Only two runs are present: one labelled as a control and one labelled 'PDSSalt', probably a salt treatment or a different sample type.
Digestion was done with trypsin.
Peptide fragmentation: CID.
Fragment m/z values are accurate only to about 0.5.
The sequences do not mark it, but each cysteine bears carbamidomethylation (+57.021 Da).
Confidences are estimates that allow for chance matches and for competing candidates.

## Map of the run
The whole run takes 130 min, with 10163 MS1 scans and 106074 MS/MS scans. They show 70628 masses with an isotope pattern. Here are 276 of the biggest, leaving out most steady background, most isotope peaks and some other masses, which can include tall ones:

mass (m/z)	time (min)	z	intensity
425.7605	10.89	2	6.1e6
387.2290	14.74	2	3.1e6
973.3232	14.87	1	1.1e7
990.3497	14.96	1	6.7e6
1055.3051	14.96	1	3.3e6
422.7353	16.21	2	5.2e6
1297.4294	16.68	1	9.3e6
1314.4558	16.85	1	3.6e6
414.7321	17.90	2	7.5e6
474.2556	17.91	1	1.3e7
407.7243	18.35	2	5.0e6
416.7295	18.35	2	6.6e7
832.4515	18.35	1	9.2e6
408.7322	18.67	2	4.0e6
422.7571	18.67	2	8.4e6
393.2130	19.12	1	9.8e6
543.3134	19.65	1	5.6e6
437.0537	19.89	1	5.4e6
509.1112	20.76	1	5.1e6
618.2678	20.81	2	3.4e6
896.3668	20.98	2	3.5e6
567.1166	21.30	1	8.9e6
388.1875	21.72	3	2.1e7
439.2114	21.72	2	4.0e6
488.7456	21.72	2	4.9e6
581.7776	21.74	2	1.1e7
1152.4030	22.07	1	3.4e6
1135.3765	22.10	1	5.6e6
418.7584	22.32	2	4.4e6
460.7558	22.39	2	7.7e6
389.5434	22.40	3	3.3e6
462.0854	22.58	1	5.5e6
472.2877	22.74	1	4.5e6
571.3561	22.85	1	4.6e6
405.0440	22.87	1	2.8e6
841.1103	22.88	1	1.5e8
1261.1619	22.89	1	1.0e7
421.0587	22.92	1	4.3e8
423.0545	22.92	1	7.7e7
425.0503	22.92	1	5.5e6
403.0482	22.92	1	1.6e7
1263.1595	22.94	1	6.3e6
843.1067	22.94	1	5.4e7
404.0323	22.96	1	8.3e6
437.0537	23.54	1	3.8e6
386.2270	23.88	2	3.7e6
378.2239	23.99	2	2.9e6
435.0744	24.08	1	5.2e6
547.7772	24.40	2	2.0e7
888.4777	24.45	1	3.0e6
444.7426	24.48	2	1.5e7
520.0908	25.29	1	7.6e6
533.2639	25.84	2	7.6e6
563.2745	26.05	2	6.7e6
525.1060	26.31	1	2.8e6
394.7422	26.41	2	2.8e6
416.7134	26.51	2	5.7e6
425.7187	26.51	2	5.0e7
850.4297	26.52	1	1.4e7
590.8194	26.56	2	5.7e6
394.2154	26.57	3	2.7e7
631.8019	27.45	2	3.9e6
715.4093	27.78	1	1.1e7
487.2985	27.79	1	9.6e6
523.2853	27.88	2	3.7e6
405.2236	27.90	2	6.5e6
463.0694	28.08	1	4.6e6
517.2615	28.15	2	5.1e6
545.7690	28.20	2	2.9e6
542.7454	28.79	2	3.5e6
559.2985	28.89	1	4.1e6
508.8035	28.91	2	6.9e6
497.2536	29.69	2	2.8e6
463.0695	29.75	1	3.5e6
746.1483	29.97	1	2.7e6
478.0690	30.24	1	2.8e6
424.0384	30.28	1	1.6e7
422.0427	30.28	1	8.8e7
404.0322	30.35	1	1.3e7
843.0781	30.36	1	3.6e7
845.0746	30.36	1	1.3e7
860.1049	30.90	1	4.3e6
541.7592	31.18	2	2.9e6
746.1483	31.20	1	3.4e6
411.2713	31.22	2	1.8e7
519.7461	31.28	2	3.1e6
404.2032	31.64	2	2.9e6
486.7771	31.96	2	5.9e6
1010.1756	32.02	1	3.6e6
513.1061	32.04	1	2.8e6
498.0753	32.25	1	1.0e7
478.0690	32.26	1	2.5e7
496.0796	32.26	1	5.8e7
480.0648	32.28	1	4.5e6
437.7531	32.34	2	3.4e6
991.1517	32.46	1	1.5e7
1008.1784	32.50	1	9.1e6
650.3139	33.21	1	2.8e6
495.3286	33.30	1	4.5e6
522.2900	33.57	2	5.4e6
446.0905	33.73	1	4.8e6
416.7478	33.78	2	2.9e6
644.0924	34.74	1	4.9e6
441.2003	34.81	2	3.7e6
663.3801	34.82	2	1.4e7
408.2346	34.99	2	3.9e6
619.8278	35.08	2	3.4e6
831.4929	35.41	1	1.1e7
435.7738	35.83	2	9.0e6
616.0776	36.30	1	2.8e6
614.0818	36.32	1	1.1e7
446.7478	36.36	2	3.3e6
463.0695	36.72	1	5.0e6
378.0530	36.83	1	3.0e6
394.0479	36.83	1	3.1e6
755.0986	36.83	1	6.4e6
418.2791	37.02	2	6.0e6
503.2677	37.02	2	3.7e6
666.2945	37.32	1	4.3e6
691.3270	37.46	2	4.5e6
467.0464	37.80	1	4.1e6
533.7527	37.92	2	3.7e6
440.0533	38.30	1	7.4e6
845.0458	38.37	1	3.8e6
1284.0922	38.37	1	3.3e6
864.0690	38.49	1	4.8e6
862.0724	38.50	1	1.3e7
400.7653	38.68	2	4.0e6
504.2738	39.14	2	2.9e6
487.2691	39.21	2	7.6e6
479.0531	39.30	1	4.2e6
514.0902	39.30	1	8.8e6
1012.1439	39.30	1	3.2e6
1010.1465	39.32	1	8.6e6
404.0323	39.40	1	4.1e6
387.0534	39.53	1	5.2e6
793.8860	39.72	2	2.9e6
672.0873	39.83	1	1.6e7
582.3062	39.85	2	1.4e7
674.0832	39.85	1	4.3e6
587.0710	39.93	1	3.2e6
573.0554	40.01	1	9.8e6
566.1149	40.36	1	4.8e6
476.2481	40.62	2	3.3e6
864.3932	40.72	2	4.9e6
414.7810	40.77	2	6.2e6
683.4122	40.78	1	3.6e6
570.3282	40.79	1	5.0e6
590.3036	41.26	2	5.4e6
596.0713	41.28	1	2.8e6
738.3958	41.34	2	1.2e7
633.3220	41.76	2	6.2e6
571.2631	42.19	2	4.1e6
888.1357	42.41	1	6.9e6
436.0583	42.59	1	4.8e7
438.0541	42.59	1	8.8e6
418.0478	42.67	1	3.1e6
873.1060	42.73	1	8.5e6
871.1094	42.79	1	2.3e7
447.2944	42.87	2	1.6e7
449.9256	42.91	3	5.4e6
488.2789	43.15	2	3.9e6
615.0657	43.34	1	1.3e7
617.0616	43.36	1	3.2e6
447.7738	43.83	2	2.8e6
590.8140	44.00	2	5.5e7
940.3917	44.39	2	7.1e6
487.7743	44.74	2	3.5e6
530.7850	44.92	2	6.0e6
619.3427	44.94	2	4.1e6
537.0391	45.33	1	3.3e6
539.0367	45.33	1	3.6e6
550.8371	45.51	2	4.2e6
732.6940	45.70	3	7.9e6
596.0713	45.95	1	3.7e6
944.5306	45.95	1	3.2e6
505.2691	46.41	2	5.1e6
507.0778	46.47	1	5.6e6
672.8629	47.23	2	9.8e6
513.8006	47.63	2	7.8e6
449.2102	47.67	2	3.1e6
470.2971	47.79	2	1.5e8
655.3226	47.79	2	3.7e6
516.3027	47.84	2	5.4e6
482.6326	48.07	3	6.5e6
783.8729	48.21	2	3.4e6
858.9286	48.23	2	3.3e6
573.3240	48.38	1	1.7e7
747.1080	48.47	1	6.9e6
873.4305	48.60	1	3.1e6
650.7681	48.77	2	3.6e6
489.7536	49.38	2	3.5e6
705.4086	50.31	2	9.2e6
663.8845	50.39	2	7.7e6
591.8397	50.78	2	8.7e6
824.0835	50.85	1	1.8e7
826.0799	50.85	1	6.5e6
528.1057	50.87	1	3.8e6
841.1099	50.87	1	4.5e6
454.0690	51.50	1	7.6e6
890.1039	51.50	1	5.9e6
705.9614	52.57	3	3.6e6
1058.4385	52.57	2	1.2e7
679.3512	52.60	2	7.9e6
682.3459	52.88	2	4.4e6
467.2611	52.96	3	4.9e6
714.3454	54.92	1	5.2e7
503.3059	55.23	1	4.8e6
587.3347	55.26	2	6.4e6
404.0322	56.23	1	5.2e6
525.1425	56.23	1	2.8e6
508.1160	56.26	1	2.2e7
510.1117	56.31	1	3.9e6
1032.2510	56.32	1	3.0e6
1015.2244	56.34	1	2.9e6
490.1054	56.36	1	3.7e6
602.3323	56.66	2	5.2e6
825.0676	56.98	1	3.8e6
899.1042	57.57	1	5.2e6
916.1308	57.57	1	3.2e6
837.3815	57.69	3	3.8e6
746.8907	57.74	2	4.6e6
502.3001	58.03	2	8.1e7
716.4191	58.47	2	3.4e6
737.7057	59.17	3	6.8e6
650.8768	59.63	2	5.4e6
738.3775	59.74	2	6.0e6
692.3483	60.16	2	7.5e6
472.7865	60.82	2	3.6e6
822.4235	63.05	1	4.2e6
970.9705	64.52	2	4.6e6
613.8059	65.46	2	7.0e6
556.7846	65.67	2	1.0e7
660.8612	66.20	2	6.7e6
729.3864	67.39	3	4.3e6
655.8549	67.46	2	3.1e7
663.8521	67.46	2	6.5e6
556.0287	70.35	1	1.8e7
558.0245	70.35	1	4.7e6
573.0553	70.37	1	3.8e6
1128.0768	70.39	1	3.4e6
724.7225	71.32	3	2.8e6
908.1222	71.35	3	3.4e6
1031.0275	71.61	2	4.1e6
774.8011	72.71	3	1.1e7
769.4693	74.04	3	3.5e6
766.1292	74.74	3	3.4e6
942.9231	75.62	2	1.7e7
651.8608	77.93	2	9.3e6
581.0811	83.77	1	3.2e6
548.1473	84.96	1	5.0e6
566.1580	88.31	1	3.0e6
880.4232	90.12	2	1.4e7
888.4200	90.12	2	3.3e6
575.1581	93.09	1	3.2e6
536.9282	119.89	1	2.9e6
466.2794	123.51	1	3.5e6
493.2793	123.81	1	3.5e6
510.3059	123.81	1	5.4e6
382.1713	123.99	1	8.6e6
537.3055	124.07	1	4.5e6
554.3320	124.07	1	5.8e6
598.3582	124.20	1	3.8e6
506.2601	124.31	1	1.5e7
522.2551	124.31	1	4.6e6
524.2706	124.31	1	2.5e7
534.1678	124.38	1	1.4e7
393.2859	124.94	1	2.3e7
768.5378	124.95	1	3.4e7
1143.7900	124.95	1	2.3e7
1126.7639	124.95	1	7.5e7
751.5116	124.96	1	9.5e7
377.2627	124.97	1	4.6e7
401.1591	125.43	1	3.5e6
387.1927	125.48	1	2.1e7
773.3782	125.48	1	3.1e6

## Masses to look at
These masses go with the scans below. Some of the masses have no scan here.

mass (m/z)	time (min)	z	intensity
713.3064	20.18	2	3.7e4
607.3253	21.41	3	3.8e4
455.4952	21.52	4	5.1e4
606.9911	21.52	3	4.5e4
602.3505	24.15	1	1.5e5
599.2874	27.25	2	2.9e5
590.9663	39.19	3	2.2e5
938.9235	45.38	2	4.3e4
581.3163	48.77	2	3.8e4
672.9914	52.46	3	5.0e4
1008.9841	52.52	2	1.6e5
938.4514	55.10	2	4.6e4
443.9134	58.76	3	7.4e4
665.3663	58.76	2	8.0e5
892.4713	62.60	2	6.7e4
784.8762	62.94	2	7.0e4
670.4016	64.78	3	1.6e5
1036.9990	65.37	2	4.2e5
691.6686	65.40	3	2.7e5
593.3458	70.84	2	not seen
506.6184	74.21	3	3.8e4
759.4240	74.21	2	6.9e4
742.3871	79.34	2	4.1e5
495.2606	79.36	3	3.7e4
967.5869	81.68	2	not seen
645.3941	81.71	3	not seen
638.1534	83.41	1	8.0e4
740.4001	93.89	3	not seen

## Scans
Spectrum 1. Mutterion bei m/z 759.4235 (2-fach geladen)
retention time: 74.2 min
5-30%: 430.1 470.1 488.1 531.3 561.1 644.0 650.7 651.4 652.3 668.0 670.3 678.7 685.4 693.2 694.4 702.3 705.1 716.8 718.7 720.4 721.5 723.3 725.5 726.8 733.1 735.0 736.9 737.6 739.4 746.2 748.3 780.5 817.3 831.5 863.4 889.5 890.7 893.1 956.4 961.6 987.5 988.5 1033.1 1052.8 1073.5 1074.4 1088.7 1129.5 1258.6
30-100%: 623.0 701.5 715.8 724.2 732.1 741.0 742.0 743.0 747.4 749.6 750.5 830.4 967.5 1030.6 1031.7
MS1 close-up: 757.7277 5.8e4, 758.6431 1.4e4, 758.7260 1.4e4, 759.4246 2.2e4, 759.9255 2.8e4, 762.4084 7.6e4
Labelled peaks:
1030.6: y10
830.4: y8
1031.7: y10 iso1
701.5: y7
702.3: y7 iso1
670.3: b7-H2O
470.1: b5-H2O
831.5: y8 iso1
1088.7: b11
531.3: y5
1129.5: y11
488.1: b5
987.5: b10
1258.6: b13
430.1: y4
817.3: b8
651.4: y13^2+
Peptide: DTATVTVEGITAVLK
Conf.: 0.99
Next best: none

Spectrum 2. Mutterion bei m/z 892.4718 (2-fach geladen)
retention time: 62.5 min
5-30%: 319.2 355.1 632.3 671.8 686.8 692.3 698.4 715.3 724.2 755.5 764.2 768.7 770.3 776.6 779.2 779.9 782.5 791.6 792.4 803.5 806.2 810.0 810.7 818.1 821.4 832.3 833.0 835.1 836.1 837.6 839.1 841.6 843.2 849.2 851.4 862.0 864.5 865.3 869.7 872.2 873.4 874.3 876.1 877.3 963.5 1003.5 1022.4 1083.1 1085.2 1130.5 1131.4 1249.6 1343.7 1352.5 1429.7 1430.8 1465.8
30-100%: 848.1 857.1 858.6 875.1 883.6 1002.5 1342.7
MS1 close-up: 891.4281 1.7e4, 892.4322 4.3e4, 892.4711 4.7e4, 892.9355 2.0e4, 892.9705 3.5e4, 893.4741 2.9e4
Labelled peaks:
1342.7: y12
883.6: prec-H2O^2+
1002.5: y9
671.8: y12^2+
1429.7: y13
792.4: y7
715.3: y13^2+
1343.7: y12 iso1
851.4: a8
1003.5: y9 iso1
782.5: b7
1130.5: y10
1465.8: b13
1352.5: b12
319.2: y3
632.3: y6
1430.8: y13 iso1
1131.4: y10 iso1
355.1: b3
Peptide: LLQSPDQPICSIIGSR
Conf.: 0.99
Next best: none

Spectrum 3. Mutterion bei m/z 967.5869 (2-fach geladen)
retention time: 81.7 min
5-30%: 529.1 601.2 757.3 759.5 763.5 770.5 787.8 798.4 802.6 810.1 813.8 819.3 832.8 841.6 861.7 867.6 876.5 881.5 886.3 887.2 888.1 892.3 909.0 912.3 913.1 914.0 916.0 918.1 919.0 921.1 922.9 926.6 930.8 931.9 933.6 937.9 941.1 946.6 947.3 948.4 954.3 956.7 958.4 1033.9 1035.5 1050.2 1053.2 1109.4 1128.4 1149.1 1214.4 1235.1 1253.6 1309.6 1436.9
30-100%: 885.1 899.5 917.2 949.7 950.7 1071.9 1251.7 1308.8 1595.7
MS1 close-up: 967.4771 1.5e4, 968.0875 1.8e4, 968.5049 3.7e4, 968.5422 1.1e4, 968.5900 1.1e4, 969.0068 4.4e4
Labelled peaks:
1308.8: y13
1251.7: y12
899.5: y8
946.6: b10-H2O
1436.9: y14
1309.6: y13 iso1
763.5: b8-NH3
867.6: y17^2+
881.5: y8-H2O
1035.5: b11
802.6: y7
876.5: b9-NH3
Peptide: SLLALQGPLAAPTLQVLTK
Conf.: 0.90
Next best: none

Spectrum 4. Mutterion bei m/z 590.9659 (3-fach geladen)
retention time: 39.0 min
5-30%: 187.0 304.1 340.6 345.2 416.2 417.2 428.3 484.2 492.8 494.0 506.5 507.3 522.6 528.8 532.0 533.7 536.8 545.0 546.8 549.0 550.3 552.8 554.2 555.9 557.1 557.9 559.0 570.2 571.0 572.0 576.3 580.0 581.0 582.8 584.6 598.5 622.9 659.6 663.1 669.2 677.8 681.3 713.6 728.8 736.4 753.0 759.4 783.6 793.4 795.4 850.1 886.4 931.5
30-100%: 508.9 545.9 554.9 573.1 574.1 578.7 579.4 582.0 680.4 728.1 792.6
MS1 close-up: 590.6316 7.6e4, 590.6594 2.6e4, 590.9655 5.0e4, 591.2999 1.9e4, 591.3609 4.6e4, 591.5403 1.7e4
Labelled peaks:
728.1: y14^2+
792.6: y15^2+
579.4: y5
680.4: y6
545.9: b11^2+
416.2: y4
677.8: b13^2+
713.6: b14^2+
345.2: y3
850.1: y16^2+
681.3: y6 iso1
417.2: y4 iso1
622.9: y12^2+
187.0: b2
Peptide: ADEPIHPGSSVTYAAVR via the M+1 peak
Conf.: 0.99
Next best: none

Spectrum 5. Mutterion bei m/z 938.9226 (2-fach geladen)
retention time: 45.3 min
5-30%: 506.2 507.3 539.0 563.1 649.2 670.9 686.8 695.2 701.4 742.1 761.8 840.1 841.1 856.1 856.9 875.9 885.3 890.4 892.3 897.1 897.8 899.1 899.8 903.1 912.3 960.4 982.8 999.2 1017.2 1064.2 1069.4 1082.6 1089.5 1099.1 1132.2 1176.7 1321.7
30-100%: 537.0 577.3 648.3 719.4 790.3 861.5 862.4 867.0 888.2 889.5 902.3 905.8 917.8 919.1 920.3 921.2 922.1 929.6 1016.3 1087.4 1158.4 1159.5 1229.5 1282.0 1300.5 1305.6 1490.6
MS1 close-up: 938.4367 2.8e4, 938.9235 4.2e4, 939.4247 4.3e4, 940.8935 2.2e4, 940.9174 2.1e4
Labelled peaks:
648.3: y6
861.5: y9
790.3: y8
719.4: y7
1016.3: b10
1229.5: b13
929.6: prec-H2O^2+
862.4: y9 iso1
577.3: y5
1158.4: b12
1087.4: b11
1300.5: b14
1159.5: b12 iso1
1490.6: y15
1305.6: y13
649.2: y6 iso1
960.4: y10
1017.2: b10 iso1
1069.4: b11-H2O
701.4: y7-H2O or b7
1089.5: y11
Peptide: DAAEGQESEVAAAATEEAK
Conf.: 0.99
Next best: none

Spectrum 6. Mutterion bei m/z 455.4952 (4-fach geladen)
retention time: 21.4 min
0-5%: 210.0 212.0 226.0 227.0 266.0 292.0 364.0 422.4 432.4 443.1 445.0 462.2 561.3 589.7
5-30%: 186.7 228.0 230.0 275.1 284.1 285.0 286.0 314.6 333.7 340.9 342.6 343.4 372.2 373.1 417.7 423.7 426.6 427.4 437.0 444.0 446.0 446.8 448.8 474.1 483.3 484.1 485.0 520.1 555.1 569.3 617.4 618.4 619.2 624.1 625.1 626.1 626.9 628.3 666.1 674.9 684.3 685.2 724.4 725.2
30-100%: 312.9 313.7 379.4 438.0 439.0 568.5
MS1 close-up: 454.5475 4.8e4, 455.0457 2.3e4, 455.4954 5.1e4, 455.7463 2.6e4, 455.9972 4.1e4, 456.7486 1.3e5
Labelled peaks:
379.4: y12^3+
568.5: y6 or y12^2+
372.2: y4
684.3: b6
724.4: b14^2+
186.7: y4^2+
617.4: b12-H2O^2+
674.9: b13^2+
555.1: b5
685.2: b6 iso1
373.1: y4 iso1
448.8: y9^2+
275.1: y3
Peptide: KPAEEEPAAEKAPVPAGK
Conf.: 0.99
Next best: none

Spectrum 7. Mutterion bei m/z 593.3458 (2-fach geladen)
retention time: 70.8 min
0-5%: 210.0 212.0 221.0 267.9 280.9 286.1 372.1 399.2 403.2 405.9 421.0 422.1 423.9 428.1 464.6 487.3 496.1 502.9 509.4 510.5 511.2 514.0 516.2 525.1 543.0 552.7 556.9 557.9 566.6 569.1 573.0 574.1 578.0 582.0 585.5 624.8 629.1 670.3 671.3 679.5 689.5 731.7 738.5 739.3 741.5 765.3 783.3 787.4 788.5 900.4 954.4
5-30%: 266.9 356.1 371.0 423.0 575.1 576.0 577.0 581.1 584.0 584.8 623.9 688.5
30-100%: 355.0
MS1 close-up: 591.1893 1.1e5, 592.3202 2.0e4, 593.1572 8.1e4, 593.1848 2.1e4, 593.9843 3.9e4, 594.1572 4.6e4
Labelled peaks:
584.0: prec-H2O^2+
371.0: a4
787.4: y7
516.2: y4
629.1: y5
788.5: y7 iso1
783.3: b8
670.3: b7
399.2: b4
Peptide: GLDIGTLIEVR
Conf.: 0.90
Next best: none

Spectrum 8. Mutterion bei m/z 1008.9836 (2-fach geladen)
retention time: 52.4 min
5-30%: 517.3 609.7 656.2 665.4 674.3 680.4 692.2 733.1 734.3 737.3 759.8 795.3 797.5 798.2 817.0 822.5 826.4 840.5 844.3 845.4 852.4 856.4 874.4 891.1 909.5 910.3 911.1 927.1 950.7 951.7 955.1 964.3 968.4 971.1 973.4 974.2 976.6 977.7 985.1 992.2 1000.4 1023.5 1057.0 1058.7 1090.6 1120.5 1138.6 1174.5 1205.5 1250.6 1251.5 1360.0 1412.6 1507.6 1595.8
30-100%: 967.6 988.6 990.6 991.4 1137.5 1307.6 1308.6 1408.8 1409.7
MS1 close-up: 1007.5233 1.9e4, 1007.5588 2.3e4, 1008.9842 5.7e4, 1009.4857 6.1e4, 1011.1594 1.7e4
Labelled peaks:
1137.5: y9
1408.8: y12
1307.6: y11
1409.7: y12 iso1
1308.6: y11 iso1
909.5: y7
1250.6: y10
680.4: y5
1507.6: y13
1023.5: y8
1138.6: y9 iso1
1120.5: y9-NH3
1205.5: b12-NH3
1251.5: y10 iso1
795.3: y6
517.3: y4
1090.6: b11-H2O
Peptide: FSSTSVTGLNNNDYQITR
Conf.: 0.99
Next best: none

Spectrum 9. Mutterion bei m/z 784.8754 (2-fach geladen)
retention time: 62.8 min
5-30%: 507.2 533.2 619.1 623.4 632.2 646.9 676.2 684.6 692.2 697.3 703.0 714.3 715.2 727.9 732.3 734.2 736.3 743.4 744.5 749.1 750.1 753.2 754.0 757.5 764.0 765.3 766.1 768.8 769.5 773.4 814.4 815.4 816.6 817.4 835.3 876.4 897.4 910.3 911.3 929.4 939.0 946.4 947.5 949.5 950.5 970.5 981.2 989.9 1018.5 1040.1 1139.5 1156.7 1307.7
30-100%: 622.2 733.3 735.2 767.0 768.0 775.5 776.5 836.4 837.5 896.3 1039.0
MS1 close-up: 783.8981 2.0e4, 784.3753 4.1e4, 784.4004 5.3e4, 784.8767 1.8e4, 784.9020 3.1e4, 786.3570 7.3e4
Labelled peaks:
775.5: prec-H2O^2+
735.2: y6
622.2: y5
836.4: y7
949.5: y8
815.4: b7-H2O
732.3: b6
946.4: b8
736.3: y6 iso1
950.5: y8 iso1
507.2: y4
727.9: y12^2+
714.3: b6-H2O
1307.7: y11
Peptide: LFNDELTLDNMSR via the M+1 peak
Conf.: 0.99
Next best: none

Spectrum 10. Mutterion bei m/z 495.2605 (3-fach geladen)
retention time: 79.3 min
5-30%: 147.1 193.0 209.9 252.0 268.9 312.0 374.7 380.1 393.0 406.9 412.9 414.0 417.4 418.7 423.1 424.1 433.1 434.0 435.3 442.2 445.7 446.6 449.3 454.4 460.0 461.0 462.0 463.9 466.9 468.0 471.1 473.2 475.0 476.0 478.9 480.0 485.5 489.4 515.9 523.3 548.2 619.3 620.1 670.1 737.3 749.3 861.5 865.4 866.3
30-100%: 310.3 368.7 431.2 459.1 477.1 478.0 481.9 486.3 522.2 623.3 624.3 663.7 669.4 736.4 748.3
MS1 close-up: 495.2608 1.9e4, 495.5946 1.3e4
Labelled peaks:
623.3: y5
431.2: b8^2+
748.3: b7
663.7: y11^2+
624.3: y5 iso1
669.4: b12^2+
736.4: y6
368.7: y6^2+
481.9: b9^2+
310.3: b6^2+
522.2: y4
374.7: b7^2+
619.3: b6
749.3: b7 iso1
865.4: y7
737.3: y6 iso1
548.2: b5
861.5: b8
523.3: y4 iso1
866.3: y7 iso1
147.1: y1
489.4: prec-H2O^3+
Peptide: SAFELAEITEFVK
Conf.: 0.99
Next best: none

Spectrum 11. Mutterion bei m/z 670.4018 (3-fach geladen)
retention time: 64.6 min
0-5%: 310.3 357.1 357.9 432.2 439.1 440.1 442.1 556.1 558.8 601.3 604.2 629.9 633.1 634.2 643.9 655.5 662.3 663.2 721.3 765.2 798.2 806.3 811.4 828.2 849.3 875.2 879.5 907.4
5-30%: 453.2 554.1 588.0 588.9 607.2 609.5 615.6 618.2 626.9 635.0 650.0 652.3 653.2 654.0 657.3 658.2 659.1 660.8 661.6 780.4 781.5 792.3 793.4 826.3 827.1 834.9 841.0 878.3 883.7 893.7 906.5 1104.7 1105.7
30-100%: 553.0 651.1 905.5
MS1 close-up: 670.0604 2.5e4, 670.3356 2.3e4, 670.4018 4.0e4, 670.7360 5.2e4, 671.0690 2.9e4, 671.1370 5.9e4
Labelled peaks:
553.0: y10^2+
905.5: b10
906.5: b10 iso1
615.6: b13^2+
792.3: b9
780.4: y7
618.2: b7-H2O
1104.7: y10
827.1: b17^2+
883.7: b18^2+
453.2: b10^2+ or y4-NH3
1105.7: y10 iso1
659.1: y12^2+
609.5: y11^2+
793.4: b9 iso1
781.5: y7 iso1
442.1: b5
357.1: y3
558.8: b12^2+
Peptide: GVTIAHGGVIPNINPVLLPK
Conf.: 0.45
Next best: GVTIAHGGVLPNINPVLLPK (confidence 0.45)
Leucine and isoleucine cannot be told apart here.

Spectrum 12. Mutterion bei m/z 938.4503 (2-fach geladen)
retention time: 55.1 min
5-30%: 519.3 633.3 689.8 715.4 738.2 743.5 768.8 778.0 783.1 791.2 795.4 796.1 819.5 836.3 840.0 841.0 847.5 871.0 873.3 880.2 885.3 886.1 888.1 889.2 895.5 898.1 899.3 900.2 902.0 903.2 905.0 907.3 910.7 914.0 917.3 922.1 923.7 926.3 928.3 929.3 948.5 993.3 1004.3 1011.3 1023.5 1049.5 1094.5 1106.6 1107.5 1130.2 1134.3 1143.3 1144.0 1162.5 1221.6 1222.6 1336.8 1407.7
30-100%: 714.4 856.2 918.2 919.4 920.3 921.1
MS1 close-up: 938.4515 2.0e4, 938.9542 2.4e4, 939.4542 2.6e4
Labelled peaks:
778.0: y15^2+
847.5: y8
633.3: y6
1011.3: b10-H2O
929.3: prec-H2O^2+
948.5: y9
1106.6: y11
519.3: y5
1221.6: y12
1407.7: y14
1222.6: y12 iso1
1107.5: y11 iso1
928.3: b9
1049.5: y10
Peptide: SYAFADDGTTTINATSIK
Conf.: 0.99
Next best: none

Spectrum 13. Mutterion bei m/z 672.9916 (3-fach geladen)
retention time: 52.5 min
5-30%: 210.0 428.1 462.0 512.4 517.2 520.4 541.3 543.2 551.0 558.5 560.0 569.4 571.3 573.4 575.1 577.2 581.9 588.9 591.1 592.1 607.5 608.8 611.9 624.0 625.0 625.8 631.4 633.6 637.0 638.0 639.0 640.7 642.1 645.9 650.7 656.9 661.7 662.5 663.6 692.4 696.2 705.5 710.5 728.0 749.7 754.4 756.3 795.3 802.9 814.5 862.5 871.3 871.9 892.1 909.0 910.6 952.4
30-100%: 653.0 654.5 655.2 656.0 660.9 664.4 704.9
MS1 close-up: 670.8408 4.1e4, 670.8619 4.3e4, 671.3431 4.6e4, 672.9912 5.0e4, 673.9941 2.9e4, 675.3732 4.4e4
Labelled peaks:
704.9: y12^2+
654.5: y11^2+
569.4: y9^2+
909.0: y7
608.8: b6
871.3: b16^2+
625.8: y10^2+
517.2: y4
814.5: b15^2+
Peptide: FSSTSVTGLNNNDYQITR
Conf.: 0.99
Next best: none

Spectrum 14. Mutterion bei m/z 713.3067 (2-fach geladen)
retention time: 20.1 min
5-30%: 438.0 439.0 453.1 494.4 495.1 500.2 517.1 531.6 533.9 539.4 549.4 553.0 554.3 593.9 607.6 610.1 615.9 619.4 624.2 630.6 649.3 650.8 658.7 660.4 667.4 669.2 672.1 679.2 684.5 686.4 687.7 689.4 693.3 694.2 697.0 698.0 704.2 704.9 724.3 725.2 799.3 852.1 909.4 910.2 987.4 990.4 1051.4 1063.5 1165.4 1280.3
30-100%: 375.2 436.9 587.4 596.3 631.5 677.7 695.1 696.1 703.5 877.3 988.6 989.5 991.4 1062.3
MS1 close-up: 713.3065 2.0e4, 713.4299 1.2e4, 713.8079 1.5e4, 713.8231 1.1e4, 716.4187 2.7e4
Labelled peaks:
877.3: y8
375.2: y4
596.3: y11^2+
1062.3: y10
677.7: y12^2+
549.4: b5
1063.5: y10 iso1
1051.4: b9
987.4: y9-H2O
1165.4: b11
704.2: prec-H2O^2+
Peptide: AYEGQCDQVGGNK
Conf.: 0.99
Next best: none

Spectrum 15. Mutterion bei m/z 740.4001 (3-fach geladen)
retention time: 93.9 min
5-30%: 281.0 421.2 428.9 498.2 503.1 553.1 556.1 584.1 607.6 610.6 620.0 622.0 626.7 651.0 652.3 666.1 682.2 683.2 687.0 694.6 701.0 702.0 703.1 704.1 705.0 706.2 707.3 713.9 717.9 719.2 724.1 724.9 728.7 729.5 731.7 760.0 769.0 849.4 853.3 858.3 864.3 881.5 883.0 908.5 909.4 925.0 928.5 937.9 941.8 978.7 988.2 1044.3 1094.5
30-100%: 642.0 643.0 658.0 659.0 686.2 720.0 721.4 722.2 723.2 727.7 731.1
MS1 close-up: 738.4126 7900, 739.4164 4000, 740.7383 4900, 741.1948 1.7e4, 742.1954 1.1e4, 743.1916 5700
Labelled peaks:
881.5: y18^2+
769.0: y15^2+
908.5: b18^2+
937.9: y19^2+
864.3: y8
858.3: b17^2+
978.7: y9
1094.5: b12
498.2: b11^2+ or b5-NH3
853.3: y17^2+
Peptide: MVNLGPAPGSAVFNFVITGLSK
Conf.: 0.90
Next best: none

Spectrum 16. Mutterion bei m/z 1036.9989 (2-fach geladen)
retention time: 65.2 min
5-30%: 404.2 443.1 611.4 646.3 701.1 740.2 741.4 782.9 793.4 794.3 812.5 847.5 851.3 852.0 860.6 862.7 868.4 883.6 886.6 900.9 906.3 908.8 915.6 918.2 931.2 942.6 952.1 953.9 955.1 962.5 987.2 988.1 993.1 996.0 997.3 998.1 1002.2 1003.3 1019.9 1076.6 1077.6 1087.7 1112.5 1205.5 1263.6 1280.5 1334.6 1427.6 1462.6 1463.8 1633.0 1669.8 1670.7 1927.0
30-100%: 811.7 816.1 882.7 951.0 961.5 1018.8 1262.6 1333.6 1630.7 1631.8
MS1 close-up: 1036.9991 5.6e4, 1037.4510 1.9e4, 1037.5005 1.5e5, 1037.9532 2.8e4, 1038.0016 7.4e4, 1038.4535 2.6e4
Labelled peaks:
1630.7: y15
1262.6: y11
816.1: y15^2+
961.5: y8
1631.8: y15 iso1
1333.6: y12
951.0: y18^2+
1334.6: y12 iso1
1263.6: y11 iso1
1427.6: b15
1112.5: b12
793.4: y6
851.3: b10-NH3 or y16^2+
1076.6: y9
404.2: y3
646.3: y5
1205.5: y10
1462.6: y13
740.2: b8
868.4: b10
915.6: y17^2+
1280.5: b14
1077.6: y9 iso1
962.5: y8 iso1
847.5: y7-NH3
997.3: b11
611.4: b7
1670.7: b17 iso1
1669.8: b17
1463.8: y13 iso1
443.1: b5
906.3: y17-H2O^2+
1927.0: b19
Peptide: ATAQAPAEAGEDPAFLEAWK
Conf.: 0.99
Next best: none

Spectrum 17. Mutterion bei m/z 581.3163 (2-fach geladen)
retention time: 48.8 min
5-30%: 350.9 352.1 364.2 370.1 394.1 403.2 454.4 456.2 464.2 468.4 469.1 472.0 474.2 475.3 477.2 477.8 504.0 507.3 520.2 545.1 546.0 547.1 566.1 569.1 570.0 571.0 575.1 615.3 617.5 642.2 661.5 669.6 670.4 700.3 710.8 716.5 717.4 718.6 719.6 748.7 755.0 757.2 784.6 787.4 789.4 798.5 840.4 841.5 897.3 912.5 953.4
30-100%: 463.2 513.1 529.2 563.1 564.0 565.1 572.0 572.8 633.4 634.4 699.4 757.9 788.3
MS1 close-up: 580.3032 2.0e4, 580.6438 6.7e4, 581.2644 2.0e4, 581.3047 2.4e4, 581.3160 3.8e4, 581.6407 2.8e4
Labelled peaks:
699.4: y6
572.0: prec-H2O^2+
529.2: y4
633.4: b6
463.2: b4
700.3: y6 iso1
798.5: y7
364.2: b3
615.3: b6-H2O
840.4: b8-H2O
642.2: y5
464.2: b4 iso1
520.2: b5
Peptide: SYLVGLPQER
Conf.: 0.99
Next best: none

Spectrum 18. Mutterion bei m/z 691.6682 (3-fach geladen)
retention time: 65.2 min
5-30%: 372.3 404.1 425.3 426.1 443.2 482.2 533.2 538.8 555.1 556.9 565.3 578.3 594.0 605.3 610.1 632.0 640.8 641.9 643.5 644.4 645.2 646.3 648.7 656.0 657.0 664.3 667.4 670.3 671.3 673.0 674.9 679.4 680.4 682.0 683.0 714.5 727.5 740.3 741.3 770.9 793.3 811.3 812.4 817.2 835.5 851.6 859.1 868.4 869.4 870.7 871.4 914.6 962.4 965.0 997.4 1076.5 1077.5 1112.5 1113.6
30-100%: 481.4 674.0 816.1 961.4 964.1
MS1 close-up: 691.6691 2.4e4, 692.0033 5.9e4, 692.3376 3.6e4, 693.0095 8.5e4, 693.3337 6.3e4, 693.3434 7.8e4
The same neutral mass as scan 16, in a different charge state and at about the same time. Recurring here: that scan's b10, b11, b12, y3, y5, y8, y9 and y15^2+.
Labelled peaks:
481.4: y8^2+
816.1: y15^2+
961.4: y8
964.1: b19^2+
1112.5: b12
443.2: b5
962.4: y8 iso1
646.3: y5
714.5: b15^2+
1076.5: y9
533.2: y4
538.8: y9^2+
632.0: y11^2+ or b14-H2O^2+
851.6: y16^2+
770.9: b16^2+
740.3: b8
793.3: y6 or b9-H2O
667.4: y12^2+
811.3: b9
835.5: b17^2+
1113.6: b12 iso1
640.8: b14^2+
605.3: b13^2+
404.1: y3
1077.5: y9 iso1
997.4: b11
868.4: b10
812.4: b9 iso1
556.9: b12^2+
Peptide: ATAQAPAEAGEDPAFLEAWK
Conf.: 0.99
Next best: none

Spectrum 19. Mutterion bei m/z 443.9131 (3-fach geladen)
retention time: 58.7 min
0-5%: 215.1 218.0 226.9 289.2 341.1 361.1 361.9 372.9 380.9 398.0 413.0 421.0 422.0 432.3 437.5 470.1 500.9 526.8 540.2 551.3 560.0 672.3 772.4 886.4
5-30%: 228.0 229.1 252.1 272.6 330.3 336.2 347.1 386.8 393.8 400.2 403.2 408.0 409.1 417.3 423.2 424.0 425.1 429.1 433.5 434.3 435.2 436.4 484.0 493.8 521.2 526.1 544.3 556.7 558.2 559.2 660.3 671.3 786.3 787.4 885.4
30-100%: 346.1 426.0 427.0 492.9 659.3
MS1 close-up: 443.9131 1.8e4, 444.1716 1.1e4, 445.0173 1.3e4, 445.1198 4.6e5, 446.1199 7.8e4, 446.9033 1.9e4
Labelled peaks:
492.9: b9^2+
346.1: y4
659.3: y7
558.2: b5
336.2: b6^2+
786.3: b7
434.3: b8-H2O^2+ or y9-H2O^2+
544.3: y6
660.3: y7 iso1
330.3: y7^2+
671.3: b6
272.6: y6^2+
386.8: y8^2+
787.4: b7 iso1
885.4: b8 or y9
393.8: b7^2+
556.7: b11^2+
229.1: b2
521.2: b10^2+
551.3: y11^2+
772.4: y8
672.3: b6 iso1
218.0: y2
289.2: y3
540.2: b5-H2O
Peptide: VESEILDVVGAAK
Conf.: 0.99
Next best: none

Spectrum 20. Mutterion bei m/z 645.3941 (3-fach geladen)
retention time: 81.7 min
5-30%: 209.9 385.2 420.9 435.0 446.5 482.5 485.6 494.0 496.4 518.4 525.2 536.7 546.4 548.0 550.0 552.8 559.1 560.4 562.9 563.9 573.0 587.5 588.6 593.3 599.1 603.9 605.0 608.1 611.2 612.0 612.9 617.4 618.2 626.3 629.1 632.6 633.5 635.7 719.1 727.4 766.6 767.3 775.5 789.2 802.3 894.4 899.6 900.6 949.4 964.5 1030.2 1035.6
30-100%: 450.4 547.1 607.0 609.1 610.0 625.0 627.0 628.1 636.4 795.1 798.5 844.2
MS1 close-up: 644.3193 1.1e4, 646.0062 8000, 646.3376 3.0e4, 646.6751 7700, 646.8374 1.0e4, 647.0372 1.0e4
Labelled peaks:
450.4: y8^2+
844.2: b17^2+
899.6: y8
719.1: y14^2+
626.3: b6 or y12^2+
617.4: b13^2+ or y12-H2O^2+
1035.6: b11
485.6: y9^2+
964.5: b10
518.4: b11^2+
775.5: y15^2+
385.2: b4
Peptide: SLLALQGPLAAPTLQVLTK
Conf.: 0.90
Next best: none

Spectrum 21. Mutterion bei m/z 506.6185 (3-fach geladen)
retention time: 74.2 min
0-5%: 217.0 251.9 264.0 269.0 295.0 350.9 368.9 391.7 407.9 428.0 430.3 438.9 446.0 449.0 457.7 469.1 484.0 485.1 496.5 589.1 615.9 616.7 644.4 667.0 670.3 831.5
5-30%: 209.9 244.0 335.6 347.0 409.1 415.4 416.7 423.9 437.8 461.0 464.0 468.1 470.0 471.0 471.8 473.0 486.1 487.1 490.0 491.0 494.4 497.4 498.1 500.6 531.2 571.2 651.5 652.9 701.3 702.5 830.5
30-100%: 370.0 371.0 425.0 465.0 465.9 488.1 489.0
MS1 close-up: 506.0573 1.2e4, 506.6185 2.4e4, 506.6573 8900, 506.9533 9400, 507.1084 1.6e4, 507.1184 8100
Same neutral mass as scan 1, at another charge and at about the same time. The peaks in common include that scan's b5, y4, y5, y7, y8 and y13^2+.
Labelled peaks:
488.1: b5
465.0: y9^2+
494.4: b10^2+
701.3: y7
651.5: y13^2+
409.1: b8^2+
702.5: y7 iso1
531.2: y5
830.5: y8
217.0: b2
589.1: b6
430.3: y4
644.4: y6
831.5: y8 iso1
Peptide: DTATVTVEGITAVLK
Conf.: 0.99
Next best: none

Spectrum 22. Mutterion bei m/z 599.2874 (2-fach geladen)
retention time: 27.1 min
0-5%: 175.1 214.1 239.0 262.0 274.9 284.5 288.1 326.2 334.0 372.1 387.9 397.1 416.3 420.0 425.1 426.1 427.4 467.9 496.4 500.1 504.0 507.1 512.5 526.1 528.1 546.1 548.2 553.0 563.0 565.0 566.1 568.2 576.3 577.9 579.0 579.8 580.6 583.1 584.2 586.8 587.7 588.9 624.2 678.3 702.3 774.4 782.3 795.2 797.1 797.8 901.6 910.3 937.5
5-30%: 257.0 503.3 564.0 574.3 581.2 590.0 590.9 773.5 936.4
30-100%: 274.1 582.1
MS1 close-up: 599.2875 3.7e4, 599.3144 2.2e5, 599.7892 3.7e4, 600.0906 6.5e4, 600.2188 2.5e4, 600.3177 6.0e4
Labelled peaks:
590.0: prec-H2O^2+
936.4: y8
773.5: y7
574.3: y5
503.3: y4
175.1: y1
702.3: y6
397.1: a3
416.3: y3
425.1: b3
262.0: b2
937.5: y8 iso1
624.2: b5
288.1: y2
774.4: y7 iso1
Peptide: TCYAQASQIR
Conf.: 0.99
Next best: none

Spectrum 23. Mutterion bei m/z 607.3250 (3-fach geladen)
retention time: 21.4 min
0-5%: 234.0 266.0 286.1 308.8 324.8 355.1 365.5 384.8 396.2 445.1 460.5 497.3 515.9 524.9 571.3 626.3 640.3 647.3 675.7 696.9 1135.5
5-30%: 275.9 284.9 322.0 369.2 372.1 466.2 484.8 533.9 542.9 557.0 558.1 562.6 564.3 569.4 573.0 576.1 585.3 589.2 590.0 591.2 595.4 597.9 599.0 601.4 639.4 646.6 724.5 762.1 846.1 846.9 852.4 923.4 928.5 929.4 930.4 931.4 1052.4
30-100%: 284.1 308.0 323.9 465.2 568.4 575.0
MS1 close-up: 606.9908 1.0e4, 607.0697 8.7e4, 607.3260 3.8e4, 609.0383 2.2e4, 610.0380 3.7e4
Labelled peaks:
465.2: y14^3+
568.4: y6
564.3: y17^3+
601.4: prec-H2O^3+
846.1: y17^2+
639.4: y7
569.4: y6 iso1
724.5: b14^2+
762.1: y15^2+
372.1: y4
1052.4: b10
923.4: b9
852.4: b8
640.3: y7 iso1
1135.5: y12
626.3: b12^2+
Peptide: KPAEEEPAAEKAPVPAGK via the M+1 peak
Conf.: 0.99
Next best: none

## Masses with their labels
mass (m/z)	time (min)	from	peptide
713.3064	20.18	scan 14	AYEGQCDQVGGNK
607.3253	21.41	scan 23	KPAEEEPAAEKAPVPAGK via the M+1 peak
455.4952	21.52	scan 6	KPAEEEPAAEKAPVPAGK
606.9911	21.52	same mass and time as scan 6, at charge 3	KPAEEEPAAEKAPVPAGK
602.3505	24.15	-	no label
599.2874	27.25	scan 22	TCYAQASQIR
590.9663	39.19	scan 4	ADEPIHPGSSVTYAAVR via the M+1 peak
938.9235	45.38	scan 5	DAAEGQESEVAAAATEEAK
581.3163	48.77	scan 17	SYLVGLPQER
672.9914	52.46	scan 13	FSSTSVTGLNNNDYQITR
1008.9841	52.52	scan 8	FSSTSVTGLNNNDYQITR
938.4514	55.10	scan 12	SYAFADDGTTTINATSIK
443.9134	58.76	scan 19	VESEILDVVGAAK
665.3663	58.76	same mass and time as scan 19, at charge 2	VESEILDVVGAAK
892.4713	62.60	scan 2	LLQSPDQPICSIIGSR
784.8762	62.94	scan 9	LFNDELTLDNMSR via the M+1 peak
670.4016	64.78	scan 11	GVTIAHGGVIPNINPVLLPK (I or L uncertain)
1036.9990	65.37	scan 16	ATAQAPAEAGEDPAFLEAWK
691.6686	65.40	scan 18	ATAQAPAEAGEDPAFLEAWK
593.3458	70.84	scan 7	GLDIGTLIEVR
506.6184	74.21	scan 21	DTATVTVEGITAVLK
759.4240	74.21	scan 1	DTATVTVEGITAVLK
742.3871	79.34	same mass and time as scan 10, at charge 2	SAFELAEITEFVK
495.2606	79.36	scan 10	SAFELAEITEFVK
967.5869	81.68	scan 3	SLLALQGPLAAPTLQVLTK
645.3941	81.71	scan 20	SLLALQGPLAAPTLQVLTK
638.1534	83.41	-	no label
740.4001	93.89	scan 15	MVNLGPAPGSAVFNFVITGLSK